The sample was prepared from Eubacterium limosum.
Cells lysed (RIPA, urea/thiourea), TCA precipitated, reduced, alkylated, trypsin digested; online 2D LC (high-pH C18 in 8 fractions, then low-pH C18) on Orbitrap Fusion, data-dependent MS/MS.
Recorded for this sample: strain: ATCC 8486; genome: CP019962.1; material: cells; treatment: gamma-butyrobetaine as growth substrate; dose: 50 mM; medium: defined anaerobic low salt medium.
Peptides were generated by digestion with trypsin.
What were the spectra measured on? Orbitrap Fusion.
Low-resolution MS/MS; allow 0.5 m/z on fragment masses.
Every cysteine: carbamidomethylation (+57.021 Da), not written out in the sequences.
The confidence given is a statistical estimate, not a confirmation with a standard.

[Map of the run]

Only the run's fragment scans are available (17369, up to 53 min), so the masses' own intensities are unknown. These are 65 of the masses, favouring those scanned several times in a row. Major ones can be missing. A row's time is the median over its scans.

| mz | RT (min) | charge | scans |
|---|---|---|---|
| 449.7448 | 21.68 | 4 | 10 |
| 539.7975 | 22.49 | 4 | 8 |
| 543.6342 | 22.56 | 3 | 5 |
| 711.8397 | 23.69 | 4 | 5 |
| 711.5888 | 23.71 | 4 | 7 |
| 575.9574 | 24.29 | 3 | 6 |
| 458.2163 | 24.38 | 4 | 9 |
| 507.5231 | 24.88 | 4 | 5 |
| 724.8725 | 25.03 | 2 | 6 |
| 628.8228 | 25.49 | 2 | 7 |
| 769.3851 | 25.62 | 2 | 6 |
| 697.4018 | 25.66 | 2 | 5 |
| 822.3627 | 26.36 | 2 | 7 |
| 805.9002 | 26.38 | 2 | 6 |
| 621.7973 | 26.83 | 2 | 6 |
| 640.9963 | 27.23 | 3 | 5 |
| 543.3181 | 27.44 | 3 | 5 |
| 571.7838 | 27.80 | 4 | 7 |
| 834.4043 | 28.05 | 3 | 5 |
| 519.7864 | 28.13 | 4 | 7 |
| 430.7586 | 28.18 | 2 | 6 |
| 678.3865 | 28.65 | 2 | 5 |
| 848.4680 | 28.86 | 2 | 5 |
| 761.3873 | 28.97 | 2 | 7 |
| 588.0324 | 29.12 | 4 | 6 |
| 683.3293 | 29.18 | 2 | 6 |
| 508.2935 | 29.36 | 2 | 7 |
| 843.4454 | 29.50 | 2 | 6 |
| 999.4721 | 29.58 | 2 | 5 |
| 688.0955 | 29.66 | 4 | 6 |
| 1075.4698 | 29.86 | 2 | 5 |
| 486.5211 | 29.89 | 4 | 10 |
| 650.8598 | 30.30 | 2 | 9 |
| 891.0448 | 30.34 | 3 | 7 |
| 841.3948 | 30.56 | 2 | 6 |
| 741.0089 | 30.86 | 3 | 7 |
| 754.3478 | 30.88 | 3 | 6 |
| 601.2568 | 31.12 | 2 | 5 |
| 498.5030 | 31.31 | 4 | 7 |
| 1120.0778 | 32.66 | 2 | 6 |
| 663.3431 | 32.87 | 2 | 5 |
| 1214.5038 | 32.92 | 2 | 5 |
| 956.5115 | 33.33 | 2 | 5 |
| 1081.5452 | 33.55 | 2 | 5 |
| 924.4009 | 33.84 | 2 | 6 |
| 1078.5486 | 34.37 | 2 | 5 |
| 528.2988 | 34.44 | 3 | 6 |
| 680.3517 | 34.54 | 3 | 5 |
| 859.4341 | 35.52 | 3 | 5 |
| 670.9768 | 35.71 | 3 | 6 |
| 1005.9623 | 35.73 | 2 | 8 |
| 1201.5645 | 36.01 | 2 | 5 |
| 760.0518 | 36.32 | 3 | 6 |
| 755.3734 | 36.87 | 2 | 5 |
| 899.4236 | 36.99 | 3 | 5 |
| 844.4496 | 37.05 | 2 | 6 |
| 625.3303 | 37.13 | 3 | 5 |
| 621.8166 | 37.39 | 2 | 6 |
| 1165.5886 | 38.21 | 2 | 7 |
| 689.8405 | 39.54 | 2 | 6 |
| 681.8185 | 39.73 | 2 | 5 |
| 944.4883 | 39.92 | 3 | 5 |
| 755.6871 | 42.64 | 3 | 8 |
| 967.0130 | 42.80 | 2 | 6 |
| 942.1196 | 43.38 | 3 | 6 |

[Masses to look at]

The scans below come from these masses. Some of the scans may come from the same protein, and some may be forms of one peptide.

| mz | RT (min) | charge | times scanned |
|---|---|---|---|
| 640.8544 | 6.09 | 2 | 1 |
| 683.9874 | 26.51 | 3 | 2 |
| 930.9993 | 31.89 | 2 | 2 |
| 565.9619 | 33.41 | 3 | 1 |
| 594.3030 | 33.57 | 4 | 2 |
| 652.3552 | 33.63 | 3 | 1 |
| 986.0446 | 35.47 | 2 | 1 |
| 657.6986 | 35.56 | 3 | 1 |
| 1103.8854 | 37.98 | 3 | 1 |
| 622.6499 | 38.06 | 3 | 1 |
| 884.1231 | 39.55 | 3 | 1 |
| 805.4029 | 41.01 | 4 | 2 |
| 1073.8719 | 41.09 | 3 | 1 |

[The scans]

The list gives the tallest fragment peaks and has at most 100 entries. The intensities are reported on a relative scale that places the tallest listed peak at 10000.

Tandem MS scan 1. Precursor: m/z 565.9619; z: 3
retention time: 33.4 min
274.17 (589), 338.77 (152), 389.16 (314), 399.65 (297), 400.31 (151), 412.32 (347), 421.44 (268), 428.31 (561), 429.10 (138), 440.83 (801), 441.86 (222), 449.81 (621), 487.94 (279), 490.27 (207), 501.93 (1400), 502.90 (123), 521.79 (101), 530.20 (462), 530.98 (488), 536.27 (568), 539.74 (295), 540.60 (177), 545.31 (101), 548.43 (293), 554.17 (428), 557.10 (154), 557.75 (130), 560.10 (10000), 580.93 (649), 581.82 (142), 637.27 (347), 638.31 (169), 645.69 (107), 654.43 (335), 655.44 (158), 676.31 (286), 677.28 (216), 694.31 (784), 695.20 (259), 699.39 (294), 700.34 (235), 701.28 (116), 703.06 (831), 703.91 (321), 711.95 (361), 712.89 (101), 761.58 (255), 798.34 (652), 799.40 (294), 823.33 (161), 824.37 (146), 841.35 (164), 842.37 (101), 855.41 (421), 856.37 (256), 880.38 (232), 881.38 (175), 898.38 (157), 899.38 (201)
Best match: DGDKVALVGFGTFDVR
Estimated confidence: almost certain
Next best: none found
Annotation: 274.17: y2 +VR, 389.16: y3 +D, 536.27: y4 +F, 637.27: y5 +T, 694.31: y6 +G, 898.38: y8 +GF, 449.81: y8²⁺, 699.39: b7, 798.34: b8 +V, 399.65: b8²⁺, 855.41: b9 +G, 428.31: b9²⁺, 501.93: b10²⁺ +F, 530.20: b11²⁺ +G, 580.93: b12²⁺ +T, 654.43: b13²⁺ +F, 711.95: b14²⁺ +D, 676.31: y6-H2O, 880.38: y8-H2O, 440.83: y8-H2O²⁺, 703.06: b14-H2O²⁺, 560.10: parent-H2O³⁺, 638.31: y5 13C, 695.20: y6 13C, 799.40: b8 13C, 856.37: b9 13C

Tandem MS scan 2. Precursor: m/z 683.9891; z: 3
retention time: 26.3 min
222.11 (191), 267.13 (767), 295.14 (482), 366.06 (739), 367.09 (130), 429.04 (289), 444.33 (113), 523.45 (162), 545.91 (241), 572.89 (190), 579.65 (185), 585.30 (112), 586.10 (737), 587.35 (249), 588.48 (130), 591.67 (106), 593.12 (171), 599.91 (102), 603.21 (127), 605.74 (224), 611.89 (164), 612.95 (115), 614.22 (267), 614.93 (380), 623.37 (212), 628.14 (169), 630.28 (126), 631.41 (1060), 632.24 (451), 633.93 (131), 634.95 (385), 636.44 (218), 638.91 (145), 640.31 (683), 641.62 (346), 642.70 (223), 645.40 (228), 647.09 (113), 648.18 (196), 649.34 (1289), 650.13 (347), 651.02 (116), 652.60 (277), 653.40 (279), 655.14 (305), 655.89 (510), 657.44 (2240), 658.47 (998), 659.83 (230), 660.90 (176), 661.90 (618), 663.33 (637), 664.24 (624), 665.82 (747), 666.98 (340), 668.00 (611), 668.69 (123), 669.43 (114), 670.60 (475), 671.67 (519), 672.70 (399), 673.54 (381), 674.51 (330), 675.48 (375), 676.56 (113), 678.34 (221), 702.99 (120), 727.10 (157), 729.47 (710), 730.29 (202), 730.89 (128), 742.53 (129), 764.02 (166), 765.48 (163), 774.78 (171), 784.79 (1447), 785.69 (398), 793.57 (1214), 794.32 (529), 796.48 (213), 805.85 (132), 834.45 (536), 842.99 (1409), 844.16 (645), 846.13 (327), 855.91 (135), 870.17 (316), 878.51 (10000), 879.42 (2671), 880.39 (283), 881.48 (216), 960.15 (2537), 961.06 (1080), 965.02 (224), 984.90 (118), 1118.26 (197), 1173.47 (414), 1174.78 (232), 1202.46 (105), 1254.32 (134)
Best match: MYAVQFHPEVEHSQYGK
Estimated confidence: almost certain
Next best: none found
Annotation: 1173.47: y10, 587.35: y10²⁺, 655.89: y11²⁺ +H, 729.47: y12²⁺ +F, 793.57: y13²⁺ +Q, 878.51: y15²⁺ +AV, 960.15: y16²⁺ +Y, 295.14: b2 +MY, 366.06: b3 +A, 657.44: b11-H2O²⁺, 267.13: a2, 784.79: y13-H2O²⁺ or y13-NH3²⁺, 367.09: b3 13C

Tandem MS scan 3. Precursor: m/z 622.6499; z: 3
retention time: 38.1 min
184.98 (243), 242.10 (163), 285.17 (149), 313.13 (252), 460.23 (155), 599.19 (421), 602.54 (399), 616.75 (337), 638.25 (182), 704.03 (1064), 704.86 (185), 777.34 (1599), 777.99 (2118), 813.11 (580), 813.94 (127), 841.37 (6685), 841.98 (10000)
Best match: ALGAFMDTVVDALKDGDK
Estimated confidence: highly likely
Next best: none found
Annotation: 704.03: y13²⁺, 777.34: y14²⁺ +F, 813.11: y15²⁺ +A, 841.37: y16²⁺ +G, 599.19: y17³⁺ +L, 184.98: b2 +AL, 242.10: b3 +G, 313.13: b4 +A, 460.23: b5 +F, 616.75: parent-H2O³⁺

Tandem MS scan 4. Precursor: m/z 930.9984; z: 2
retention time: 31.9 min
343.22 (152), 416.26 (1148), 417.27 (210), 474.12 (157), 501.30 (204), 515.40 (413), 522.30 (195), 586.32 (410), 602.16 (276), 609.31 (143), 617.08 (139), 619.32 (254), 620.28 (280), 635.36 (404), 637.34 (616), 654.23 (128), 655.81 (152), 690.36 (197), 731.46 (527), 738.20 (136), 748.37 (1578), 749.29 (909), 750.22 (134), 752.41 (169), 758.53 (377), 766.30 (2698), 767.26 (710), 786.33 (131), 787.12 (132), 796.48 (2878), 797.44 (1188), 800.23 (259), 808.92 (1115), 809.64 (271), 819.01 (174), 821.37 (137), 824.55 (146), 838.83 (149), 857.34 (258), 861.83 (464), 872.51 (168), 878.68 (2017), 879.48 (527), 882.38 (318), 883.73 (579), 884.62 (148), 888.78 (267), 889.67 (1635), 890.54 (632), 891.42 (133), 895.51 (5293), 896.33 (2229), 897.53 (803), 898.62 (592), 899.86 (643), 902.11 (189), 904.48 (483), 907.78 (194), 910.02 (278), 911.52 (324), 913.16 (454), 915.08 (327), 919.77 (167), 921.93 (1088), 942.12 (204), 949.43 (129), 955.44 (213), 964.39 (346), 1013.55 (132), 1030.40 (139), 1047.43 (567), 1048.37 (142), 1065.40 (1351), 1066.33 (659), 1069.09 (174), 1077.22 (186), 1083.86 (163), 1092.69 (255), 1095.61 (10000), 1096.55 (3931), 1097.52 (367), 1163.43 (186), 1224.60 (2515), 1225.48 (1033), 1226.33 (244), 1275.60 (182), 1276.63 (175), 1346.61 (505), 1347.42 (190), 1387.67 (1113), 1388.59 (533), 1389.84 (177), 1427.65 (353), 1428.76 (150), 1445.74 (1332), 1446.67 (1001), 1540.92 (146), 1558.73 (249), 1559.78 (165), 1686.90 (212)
Best match: LMTQYEPTTPIAVIQR
Estimated confidence: almost certain
Next best: none found
Annotation: 416.26: y3 +IQR, 515.40: y4 +V, 586.32: y5 +A, 796.48: y7 +PI, 897.53: y8 +T, 1095.61: y10 +PT, 1224.60: y11 +E, 1387.67: y12 +Y, 758.53: y13²⁺ +Q, 808.92: y14²⁺ +T, 637.34: b5, 766.30: b6 +E, 964.39: b8 +PT, 1065.40: b9 +T, 1275.60: b11 +PI, 1346.61: b12 +A, 1445.74: b13 +V, 1558.73: b14 +I, 1686.90: b15 +Q, 619.32: b5-H2O, 620.28: b5-NH3, 748.37: b6-H2O, 1047.43: b9-H2O, 1427.65: b13-H2O, 921.93: parent-H2O²⁺, 417.27: y3 13C, 767.26: b6 13C, 797.44: y7 13C, 898.62: y8 13C, 1066.33: b9 13C, 1096.55: y10 13C, 1225.48: y11 13C, 1276.63: b11 13C, 1347.42: b12 13C, 1388.59: y12 13C, 1446.67: b13 13C, 1559.78: b14 13C

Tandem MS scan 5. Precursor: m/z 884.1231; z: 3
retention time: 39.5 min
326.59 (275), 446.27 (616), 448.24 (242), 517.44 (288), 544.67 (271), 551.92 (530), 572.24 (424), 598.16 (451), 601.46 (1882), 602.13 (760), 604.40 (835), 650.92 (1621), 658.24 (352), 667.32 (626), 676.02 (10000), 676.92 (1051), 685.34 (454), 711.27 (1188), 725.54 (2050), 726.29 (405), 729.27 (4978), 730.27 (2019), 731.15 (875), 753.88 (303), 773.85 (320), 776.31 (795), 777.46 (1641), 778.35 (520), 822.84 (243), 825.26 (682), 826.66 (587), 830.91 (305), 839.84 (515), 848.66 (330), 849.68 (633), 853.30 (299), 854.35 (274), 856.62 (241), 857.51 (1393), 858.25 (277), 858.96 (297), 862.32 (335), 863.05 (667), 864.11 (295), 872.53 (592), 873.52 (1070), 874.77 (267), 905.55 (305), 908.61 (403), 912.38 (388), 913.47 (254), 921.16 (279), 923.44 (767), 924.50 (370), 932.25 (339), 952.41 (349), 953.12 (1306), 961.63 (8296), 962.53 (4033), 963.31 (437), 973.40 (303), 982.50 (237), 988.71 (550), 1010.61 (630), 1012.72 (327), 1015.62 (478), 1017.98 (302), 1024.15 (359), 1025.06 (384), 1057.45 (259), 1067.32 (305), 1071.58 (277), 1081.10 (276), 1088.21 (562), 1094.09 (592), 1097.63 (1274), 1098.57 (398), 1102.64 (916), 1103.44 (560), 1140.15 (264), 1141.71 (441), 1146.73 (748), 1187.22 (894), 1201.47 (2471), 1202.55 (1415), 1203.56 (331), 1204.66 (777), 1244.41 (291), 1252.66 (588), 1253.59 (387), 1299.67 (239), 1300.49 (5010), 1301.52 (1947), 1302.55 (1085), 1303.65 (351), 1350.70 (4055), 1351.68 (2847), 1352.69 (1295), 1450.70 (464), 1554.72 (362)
Best match: LEEEDIPFEVVPGVSSFTASASVLK
Estimated confidence: almost certain
Next best: none found
Annotation: 446.27: y4, 517.44: y5 +A, 604.40: y6 +S, 776.31: y8 +TA, 923.44: y9 +F, 1010.61: y10 +S, 1097.63: y11 +S, 1350.70: y14 +PGV, 676.02: y14²⁺, 725.54: y15²⁺ +V, 961.63: y19²⁺, 1017.98: y20²⁺ +I, 1140.15: y22²⁺ +ED, 1204.66: y23²⁺ +E, 729.27: b6, 973.40: b8 +PF, 1102.64: b9 +E, 1201.47: b10 +V, 601.46: b10²⁺, 1300.49: b11 +V, 650.92: b11²⁺, 777.46: b14²⁺ +PGV, 598.16: b5-H2O, 711.27: b6-H2O, 1187.22: b23-H2O²⁺, 730.27: b6 13C, 924.50: y9 13C, 1098.57: y11 13C, 1202.55: b10 13C, 1301.52: b11 13C, 1351.68: y14 13C

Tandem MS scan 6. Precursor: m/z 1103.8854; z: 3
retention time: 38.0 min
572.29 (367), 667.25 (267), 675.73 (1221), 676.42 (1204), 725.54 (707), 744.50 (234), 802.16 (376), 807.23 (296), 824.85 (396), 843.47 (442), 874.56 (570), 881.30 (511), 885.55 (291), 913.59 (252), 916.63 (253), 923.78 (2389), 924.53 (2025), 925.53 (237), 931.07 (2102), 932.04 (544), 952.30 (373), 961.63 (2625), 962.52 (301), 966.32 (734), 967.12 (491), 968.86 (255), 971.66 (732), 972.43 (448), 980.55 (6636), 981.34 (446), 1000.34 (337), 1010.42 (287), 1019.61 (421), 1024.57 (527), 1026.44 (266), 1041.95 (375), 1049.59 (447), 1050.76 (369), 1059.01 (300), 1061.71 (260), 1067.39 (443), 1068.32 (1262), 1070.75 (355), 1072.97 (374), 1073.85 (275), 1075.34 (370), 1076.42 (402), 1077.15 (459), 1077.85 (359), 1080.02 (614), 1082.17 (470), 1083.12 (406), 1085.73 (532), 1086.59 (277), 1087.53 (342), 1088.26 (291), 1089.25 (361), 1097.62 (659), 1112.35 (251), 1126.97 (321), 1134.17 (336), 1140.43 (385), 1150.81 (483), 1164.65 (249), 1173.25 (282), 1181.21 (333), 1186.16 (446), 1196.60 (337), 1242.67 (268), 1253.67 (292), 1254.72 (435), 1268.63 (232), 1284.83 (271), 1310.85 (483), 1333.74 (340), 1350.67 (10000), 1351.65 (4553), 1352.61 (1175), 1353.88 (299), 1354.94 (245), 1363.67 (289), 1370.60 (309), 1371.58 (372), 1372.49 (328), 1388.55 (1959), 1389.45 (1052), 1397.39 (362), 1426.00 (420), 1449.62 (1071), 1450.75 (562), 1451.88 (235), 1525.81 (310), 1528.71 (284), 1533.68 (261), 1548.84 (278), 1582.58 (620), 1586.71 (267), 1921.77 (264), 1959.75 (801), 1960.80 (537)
Against scan 5, this peptide measures about 659.29 Da heavier. The peaks in common include scan 5's y9, y10, y11, y14, y14²⁺, y15²⁺ and y19²⁺. Moved by the same mass, divided by the ion's charge: that scan's b6 to 1388.55 (b11 here), b10²⁺ to 931.07 (b15²⁺ here), b11 to 1959.75 (b16 here), b11²⁺ to 980.55 (b16²⁺ here).
Best match: EQMDRLEEEDIPFEVVPGVSSFTASASVLK
Estimated confidence: highly likely
Next best: none found
Annotation: 923.78: y9, 1010.42: y10 +S, 1097.62: y11 +S, 1196.60: y12 +V, 1253.67: y13 +G, 1350.67: y14 +P, 675.73: y14²⁺, 1449.62: y15 +V, 725.54: y15²⁺, 1548.84: y16 +V, 961.63: y19²⁺ +PFE, 1388.55: b11, 931.07: b15²⁺, 1959.75: b16 +V, 980.55: b16²⁺, 1525.81: b28²⁺, 1351.65: y14 13C, 1389.45: b11 13C, 1450.75: y15 13C, 1960.80: b16 13C

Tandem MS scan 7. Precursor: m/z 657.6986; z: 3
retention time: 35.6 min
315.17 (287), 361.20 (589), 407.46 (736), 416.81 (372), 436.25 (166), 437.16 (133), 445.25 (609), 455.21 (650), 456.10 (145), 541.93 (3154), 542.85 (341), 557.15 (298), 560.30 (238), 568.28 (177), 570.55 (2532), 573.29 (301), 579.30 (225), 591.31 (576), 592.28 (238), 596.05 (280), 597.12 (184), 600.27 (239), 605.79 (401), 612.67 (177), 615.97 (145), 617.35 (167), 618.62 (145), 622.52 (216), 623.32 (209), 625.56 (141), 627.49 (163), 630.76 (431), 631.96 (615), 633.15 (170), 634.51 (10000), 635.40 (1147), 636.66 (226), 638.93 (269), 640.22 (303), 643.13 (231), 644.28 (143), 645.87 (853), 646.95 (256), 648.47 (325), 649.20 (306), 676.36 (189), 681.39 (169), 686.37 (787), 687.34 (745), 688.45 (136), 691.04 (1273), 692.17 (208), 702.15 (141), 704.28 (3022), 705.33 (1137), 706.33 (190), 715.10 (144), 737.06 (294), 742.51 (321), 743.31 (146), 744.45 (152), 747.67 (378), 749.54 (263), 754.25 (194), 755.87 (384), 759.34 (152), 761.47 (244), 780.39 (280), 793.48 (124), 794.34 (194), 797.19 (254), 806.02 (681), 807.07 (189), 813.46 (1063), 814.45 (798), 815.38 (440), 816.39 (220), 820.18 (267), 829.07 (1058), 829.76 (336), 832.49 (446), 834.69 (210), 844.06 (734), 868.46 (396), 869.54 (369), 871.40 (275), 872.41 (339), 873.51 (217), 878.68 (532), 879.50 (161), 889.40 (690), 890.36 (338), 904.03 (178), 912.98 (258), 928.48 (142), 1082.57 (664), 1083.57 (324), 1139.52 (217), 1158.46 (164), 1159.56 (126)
Best match: NTVYLIGAGPGDPELITLK
Estimated confidence: almost certain
Next best: none found
Annotation: 361.20: y3 +TLK, 813.46: y7, 1082.57: y10 +PGD, 541.93: y10²⁺, 1139.52: y11 +G, 570.55: y11²⁺, 605.79: y12²⁺ +A, 634.51: y13²⁺ +G, 691.04: y14²⁺ +I, 829.07: y16²⁺ +YL, 315.17: b3 +NTV, 591.31: b5 +YL, 704.28: b6 +I, 761.47: b7 +G, 832.49: b8 +A, 889.40: b9 +G, 445.25: b9²⁺, 912.98: b18²⁺, 573.29: b5-H2O, 686.37: b6-H2O, 871.40: b9-H2O, 592.28: b5 13C, 705.33: b6 13C, 890.36: b9 13C, 1083.57: y10 13C

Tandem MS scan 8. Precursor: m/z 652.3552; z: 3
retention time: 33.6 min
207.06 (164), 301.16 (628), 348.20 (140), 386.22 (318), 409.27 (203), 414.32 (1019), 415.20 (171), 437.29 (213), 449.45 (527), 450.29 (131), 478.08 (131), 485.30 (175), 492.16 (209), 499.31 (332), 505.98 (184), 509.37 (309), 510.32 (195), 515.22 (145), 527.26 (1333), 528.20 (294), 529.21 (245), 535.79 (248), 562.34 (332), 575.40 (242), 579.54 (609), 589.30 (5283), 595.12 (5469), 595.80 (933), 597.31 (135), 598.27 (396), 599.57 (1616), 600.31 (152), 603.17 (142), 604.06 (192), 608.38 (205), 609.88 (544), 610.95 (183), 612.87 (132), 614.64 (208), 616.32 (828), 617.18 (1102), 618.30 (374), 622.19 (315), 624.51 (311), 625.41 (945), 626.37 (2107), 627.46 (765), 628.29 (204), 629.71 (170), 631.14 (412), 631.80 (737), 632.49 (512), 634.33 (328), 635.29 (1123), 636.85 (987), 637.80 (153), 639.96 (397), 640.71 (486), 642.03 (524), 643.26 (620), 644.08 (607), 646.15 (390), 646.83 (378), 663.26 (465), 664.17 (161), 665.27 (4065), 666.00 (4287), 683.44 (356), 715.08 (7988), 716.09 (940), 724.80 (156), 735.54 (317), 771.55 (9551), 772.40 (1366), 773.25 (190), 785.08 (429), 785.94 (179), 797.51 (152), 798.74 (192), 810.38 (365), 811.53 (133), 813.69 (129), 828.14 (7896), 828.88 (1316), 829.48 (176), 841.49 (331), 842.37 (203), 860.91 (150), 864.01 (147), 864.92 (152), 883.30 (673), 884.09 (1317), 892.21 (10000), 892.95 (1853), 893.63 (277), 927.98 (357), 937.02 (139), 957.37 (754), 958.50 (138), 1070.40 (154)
Best match: TAQILVGDFLGDKYSLSK
Estimated confidence: almost certain
Next best: none found
Annotation: 636.85: y11²⁺, 665.27: y12²⁺ +G, 715.08: y13²⁺ +V, 771.55: y14²⁺ +L, 828.14: y15²⁺ +I, 892.21: y16²⁺ +Q, 595.12: y16³⁺, 301.16: b3 +TAQ, 414.32: b4 +I, 527.26: b5 +L, 626.37: b6 +V, 683.44: b7 +G, 616.32: b12²⁺, 608.38: b6-H2O, 415.20: b4 13C, 528.20: b5 13C, 627.46: b6 13C

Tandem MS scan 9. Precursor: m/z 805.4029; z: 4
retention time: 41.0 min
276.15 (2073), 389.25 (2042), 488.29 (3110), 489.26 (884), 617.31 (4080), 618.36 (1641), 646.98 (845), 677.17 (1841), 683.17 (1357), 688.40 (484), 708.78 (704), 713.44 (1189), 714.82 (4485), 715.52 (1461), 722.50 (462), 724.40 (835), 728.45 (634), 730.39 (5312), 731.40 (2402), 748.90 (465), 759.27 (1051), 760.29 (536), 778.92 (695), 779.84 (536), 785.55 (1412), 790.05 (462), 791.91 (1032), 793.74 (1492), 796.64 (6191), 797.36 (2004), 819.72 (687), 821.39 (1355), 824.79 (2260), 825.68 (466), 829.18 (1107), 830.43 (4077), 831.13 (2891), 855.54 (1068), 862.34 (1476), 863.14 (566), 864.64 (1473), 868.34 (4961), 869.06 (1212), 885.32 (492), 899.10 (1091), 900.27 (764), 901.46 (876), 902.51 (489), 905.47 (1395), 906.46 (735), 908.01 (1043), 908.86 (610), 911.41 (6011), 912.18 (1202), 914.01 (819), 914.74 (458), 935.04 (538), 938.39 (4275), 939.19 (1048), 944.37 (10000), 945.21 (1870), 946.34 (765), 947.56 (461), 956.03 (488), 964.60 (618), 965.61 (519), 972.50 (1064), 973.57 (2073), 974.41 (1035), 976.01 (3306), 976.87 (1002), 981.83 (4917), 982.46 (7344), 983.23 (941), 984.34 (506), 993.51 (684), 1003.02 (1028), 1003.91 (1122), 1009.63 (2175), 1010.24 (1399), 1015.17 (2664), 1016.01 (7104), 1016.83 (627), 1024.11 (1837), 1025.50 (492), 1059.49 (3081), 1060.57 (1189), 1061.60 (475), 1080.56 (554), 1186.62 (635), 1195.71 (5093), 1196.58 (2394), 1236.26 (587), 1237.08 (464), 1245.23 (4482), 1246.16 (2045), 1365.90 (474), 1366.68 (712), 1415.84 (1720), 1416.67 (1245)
Best match: EVLAGHKEDAEIYNSASMTLDDVIEVITR
Estimated confidence: almost certain
Next best: none found
Annotation: 276.15: y2 +TR, 389.25: y3 +I, 488.29: y4 +V, 617.31: y5 +E, 730.39: y6 +I, 1059.49: y9 +DDV, 646.98: b12²⁺, 728.45: b13²⁺ +Y, 785.55: b14²⁺ +N, 829.18: b15²⁺ +S, 864.64: b16²⁺ +A, 908.01: b17²⁺ +S, 973.57: b18²⁺ +M, 1024.11: b19²⁺ +T, 683.17: b19³⁺, 1080.56: b20²⁺ +L, 759.27: b21³⁺ +D, 1195.71: b22²⁺ +D, 1245.23: b23²⁺ +V, 830.43: b23³⁺, 868.34: b24³⁺ +I, 1415.84: b26²⁺ +EV, 981.83: b27³⁺ +I, 855.54: b16-H2O²⁺, 899.10: b17-H2O²⁺, 1186.62: b22-H2O²⁺, 944.37: y8 or b26³⁺, 489.26: y4 13C, 618.36: y5 13C, 731.40: y6 13C, 1060.57: y9 13C

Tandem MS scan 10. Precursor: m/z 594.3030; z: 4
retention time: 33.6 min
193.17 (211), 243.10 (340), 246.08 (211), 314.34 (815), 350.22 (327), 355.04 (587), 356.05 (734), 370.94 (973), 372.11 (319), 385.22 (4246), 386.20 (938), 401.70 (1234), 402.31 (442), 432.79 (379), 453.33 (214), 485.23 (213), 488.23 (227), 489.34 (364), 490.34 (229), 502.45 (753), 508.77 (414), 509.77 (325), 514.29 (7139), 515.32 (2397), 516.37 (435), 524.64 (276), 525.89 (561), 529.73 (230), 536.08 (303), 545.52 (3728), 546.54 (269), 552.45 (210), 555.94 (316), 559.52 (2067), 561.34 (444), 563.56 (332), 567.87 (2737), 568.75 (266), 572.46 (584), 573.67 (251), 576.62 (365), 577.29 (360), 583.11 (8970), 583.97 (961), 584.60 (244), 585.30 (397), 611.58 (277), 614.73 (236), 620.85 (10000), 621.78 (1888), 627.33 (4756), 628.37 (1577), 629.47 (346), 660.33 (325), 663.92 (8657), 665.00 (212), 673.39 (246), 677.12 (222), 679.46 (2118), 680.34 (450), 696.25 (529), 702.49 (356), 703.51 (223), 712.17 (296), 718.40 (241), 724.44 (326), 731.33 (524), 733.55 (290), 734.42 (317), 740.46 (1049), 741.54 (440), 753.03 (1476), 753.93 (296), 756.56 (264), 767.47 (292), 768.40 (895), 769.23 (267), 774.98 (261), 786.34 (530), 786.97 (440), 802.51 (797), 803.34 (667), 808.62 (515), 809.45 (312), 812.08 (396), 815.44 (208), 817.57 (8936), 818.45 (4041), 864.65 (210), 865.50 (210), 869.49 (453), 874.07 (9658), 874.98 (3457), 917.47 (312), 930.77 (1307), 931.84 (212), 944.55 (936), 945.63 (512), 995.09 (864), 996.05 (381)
Best match: SHHNVGGLPEDVDFELIEPLR as its M+1 isotope
Estimated confidence: almost certain
Next best: none found
Annotation: 385.22: y3 +PLR, 514.29: y4 +E, 627.33: y5 +I, 314.34: y5²⁺, 740.46: y6 +L, 370.94: y6²⁺, 869.49: y7 +E, 802.51: b8, 401.70: b8²⁺, 679.46: b13²⁺, 753.03: b14²⁺ +F, 817.57: b15²⁺ +E, 545.52: b15³⁺, 874.07: b16²⁺ +L, 583.11: b16³⁺, 930.77: b17²⁺ +I, 620.85: b17³⁺, 995.09: b18²⁺ +E, 663.92: b18³⁺, 386.20: y3 13C, 515.32: y4 13C, 628.37: y5 13C, 741.54: y6 13C

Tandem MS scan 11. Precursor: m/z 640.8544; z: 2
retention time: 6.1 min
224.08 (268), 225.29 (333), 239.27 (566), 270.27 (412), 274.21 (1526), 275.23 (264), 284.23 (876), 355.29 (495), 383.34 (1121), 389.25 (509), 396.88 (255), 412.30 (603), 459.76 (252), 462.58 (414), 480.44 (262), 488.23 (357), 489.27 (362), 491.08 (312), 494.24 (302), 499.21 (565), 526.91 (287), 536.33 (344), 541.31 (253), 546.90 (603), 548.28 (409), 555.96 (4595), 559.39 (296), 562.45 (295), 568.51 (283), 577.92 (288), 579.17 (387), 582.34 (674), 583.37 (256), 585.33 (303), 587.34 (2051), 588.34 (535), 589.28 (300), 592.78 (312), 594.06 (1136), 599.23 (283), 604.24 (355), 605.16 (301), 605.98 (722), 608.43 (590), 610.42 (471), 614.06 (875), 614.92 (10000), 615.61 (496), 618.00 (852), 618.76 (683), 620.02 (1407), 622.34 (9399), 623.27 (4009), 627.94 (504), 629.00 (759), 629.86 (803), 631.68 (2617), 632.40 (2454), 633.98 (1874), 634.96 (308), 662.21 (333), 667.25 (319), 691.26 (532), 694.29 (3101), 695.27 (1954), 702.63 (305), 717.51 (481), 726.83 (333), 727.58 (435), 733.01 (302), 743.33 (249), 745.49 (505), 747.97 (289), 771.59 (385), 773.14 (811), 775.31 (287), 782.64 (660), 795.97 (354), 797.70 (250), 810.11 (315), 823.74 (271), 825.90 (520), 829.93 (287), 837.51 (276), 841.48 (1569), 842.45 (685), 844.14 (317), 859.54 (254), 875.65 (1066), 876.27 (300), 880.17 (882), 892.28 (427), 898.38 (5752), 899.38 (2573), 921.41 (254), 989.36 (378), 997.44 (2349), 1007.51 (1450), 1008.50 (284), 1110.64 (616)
Against scan 1, the neutral mass is about 415.17 Da lighter. Shared peaks include scan 1's y2, y3, y4, y6 and y8. Shifted by that mass: that scan's b7 to 284.23 (b3 here), b8 to 383.34 (b4 here).
Best match: VALVGFGTFDVR
Estimated confidence: almost certain
Next best: none found
Annotation: 274.21: y2 +VR, 389.25: y3 +D, 536.33: y4 +F, 694.29: y6 +GT, 841.48: y7 +F, 898.38: y8 +G, 997.44: y9 +V, 1110.64: y10 +L, 555.96: y10²⁺, 284.23: b3 +VAL, 383.34: b4 +V, 587.34: b6 +GF, 745.49: b8 +GT, 1007.51: b10 +FD, 355.29: a4, 412.30: a5, 631.68: parent-H2O²⁺, 588.34: b6 13C, 842.45: y7 13C, 899.38: y8 13C, 1008.50: b10 13C

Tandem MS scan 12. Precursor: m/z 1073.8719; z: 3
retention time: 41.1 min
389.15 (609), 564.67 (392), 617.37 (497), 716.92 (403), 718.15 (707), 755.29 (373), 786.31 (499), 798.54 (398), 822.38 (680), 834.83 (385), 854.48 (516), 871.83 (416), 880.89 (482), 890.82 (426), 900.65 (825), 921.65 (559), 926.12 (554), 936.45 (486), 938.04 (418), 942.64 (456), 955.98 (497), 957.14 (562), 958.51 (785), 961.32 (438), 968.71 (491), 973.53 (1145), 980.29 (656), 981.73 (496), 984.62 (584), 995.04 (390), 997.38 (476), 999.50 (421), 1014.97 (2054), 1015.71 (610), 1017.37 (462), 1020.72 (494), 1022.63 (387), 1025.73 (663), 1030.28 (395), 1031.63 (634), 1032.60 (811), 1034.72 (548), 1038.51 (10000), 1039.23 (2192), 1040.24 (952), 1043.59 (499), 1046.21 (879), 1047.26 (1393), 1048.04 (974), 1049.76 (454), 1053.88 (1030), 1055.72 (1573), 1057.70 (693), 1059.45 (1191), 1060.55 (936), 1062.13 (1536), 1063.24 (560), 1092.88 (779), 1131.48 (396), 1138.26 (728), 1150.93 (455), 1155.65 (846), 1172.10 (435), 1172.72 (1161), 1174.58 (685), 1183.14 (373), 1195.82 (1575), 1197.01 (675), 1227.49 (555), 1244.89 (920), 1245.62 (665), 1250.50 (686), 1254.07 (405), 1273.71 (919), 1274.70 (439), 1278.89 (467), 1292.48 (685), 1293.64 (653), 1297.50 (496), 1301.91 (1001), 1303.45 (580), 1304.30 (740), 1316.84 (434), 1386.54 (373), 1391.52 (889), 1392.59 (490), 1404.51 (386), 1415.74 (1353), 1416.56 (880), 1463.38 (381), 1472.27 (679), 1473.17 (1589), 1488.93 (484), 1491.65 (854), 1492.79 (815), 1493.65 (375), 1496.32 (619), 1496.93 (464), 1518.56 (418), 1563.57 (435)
Best match: EVLAGHKEDAEIYNSASMTLDDVIEVITR as its M+1 isotope
Estimated confidence: highly likely
Next best: none found
Annotation: 389.15: y3 +ITR, 617.37: y5 +EV, 1059.45: y9, 1172.72: y10 +L, 1273.71: y11 +T, 1491.65: y13 +SM, 1020.72: y18²⁺, 973.53: b18²⁺, 1195.82: b22²⁺, 1244.89: b23²⁺ +V, 1301.91: b24²⁺ +I, 1415.74: b26²⁺ +EV, 1472.27: b27²⁺ +I, 1155.65: y10-NH3, 1032.60: b10-H2O, 1014.97: b19-H2O²⁺, 1060.55: y9 13C, 1274.70: y11 13C, 1492.79: y13 13C

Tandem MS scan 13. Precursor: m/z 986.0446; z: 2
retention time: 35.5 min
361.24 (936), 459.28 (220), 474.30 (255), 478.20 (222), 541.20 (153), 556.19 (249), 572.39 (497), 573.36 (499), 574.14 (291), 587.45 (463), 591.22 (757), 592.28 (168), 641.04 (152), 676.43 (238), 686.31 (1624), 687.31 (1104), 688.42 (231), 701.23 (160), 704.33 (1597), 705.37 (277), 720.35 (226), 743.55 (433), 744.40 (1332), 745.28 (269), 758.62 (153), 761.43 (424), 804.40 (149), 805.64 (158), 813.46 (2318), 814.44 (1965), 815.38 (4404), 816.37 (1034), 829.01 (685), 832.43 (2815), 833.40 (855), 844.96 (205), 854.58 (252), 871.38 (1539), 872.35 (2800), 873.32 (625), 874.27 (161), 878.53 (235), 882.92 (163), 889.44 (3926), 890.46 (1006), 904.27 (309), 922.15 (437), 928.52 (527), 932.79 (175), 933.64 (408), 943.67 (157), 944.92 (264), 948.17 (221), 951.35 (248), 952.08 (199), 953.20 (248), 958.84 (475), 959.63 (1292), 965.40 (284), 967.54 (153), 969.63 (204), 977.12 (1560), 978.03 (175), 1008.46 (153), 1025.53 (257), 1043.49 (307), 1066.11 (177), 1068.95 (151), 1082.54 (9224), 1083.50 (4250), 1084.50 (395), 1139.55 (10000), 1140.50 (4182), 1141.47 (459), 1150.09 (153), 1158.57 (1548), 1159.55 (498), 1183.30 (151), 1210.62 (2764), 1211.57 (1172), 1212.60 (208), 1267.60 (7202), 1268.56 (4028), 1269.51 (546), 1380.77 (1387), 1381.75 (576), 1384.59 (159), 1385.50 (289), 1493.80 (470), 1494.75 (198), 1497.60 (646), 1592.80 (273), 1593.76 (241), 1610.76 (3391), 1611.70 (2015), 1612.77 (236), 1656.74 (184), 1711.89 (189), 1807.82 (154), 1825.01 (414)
Same neutral mass as scan 7, at another charge and at about the same time. Shared peaks include scan 7's b7, b8, b9, y3, y7, y10, y11 and y16²⁺.
Best match: NTVYLIGAGPGDPELITLK
Estimated confidence: almost certain
Next best: none found
Annotation: 361.24: y3 +TLK, 474.30: y4 +I, 587.45: y5 +L, 813.46: y7 +PE, 928.52: y8 +D, 1082.54: y10 +PG, 1139.55: y11 +G, 1210.62: y12 +A, 1267.60: y13 +G, 1380.77: y14 +I, 1493.80: y15 +L, 829.01: y16²⁺ +Y, 878.53: y17²⁺ +V, 478.20: b4, 591.22: b5 +L, 704.33: b6 +I, 761.43: b7 +G, 832.43: b8 +A, 889.44: b9 +G, 1043.49: b11 +PG, 1158.57: b12 +D, 1384.59: b14 +PE, 1497.60: b15 +L, 1610.76: b16 +I, 1711.89: b17 +T, 1825.01: b18 +L, 967.54: y9-H2O, 573.36: b5-H2O, 686.31: b6-H2O, 744.40: b7-NH3, 815.38: b8-NH3, 871.38: b9-H2O, 872.35: b9-NH3, 1025.53: b11-H2O, 1592.80: b16-H2O, 676.43: a6, 977.12: parent-H2O²⁺, 592.28: b5 13C, 705.37: b6 13C, 745.28: b7-NH3 13C, 816.37: b8-NH3 13C, 833.40: b8 13C, 873.32: b9-NH3 13C, 890.46: b9 13C, 1083.50: y10 13C, 1140.50: y11 13C, 1159.55: b12 13C, 1211.57: y12 13C, 1268.56: y13 13C, 1381.75: y14 13C, 1494.75: y15 13C, 1611.70: b16 13C

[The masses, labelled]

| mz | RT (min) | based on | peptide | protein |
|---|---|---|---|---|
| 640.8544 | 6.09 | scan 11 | VALVGFGTFDVR | HU family DNA-binding protein (A0AAC9W269) |
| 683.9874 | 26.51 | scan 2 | MYAVQFHPEVEHSQYGK | guaA |
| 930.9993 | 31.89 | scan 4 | LMTQYEPTTPIAVIQR | cobM |
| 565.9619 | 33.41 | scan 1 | DGDKVALVGFGTFDVR | HU family DNA-binding protein (A0AAC9W269) |
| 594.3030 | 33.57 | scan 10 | SHHNVGGLPEDVDFELIEPLR as its M+1 isotope | guaA |
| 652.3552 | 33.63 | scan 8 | TAQILVGDFLGDKYSLSK | cobM |
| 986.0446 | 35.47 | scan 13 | NTVYLIGAGPGDPELITLK | cobM |
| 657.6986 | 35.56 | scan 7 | NTVYLIGAGPGDPELITLK | cobM |
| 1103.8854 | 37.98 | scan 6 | EQMDRLEEEDIPFEVVPGVSSFTASASVLK | cobM |
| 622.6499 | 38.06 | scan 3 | ALGAFMDTVVDALKDGDK | HU family DNA-binding protein (A0AAC9W269) |
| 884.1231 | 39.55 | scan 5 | LEEEDIPFEVVPGVSSFTASASVLK | cobM |
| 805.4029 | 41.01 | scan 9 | EVLAGHKEDAEIYNSASMTLDDVIEVITR | cobM |
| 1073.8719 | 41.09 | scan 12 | EVLAGHKEDAEIYNSASMTLDDVIEVITR as its M+1 isotope | cobM |

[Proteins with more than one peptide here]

- Scans 1, 3 and 11: 3 peptides of HU family DNA-binding protein (B2M23_07500, A0AAC9W269). These scans cover residues 24-53 of its 91 residues.
- Scans 2 and 10: 2 peptides of GMP synthase [glutamine-hydrolyzing] (guaA, A0AAC9QVD6). These scans cover residues 165-181 and 344-364 of its 512 residues.
- Scans 4, 5, 6, 7, 8, 9, 12 and 13: 6 peptides of Precorrin-4 C(11)-methyltransferase (cobM, A0AAC9QUW2). These scans cover residues 3-21, 42-70, 94-123, 178-193 and 221-238 of its 253 residues.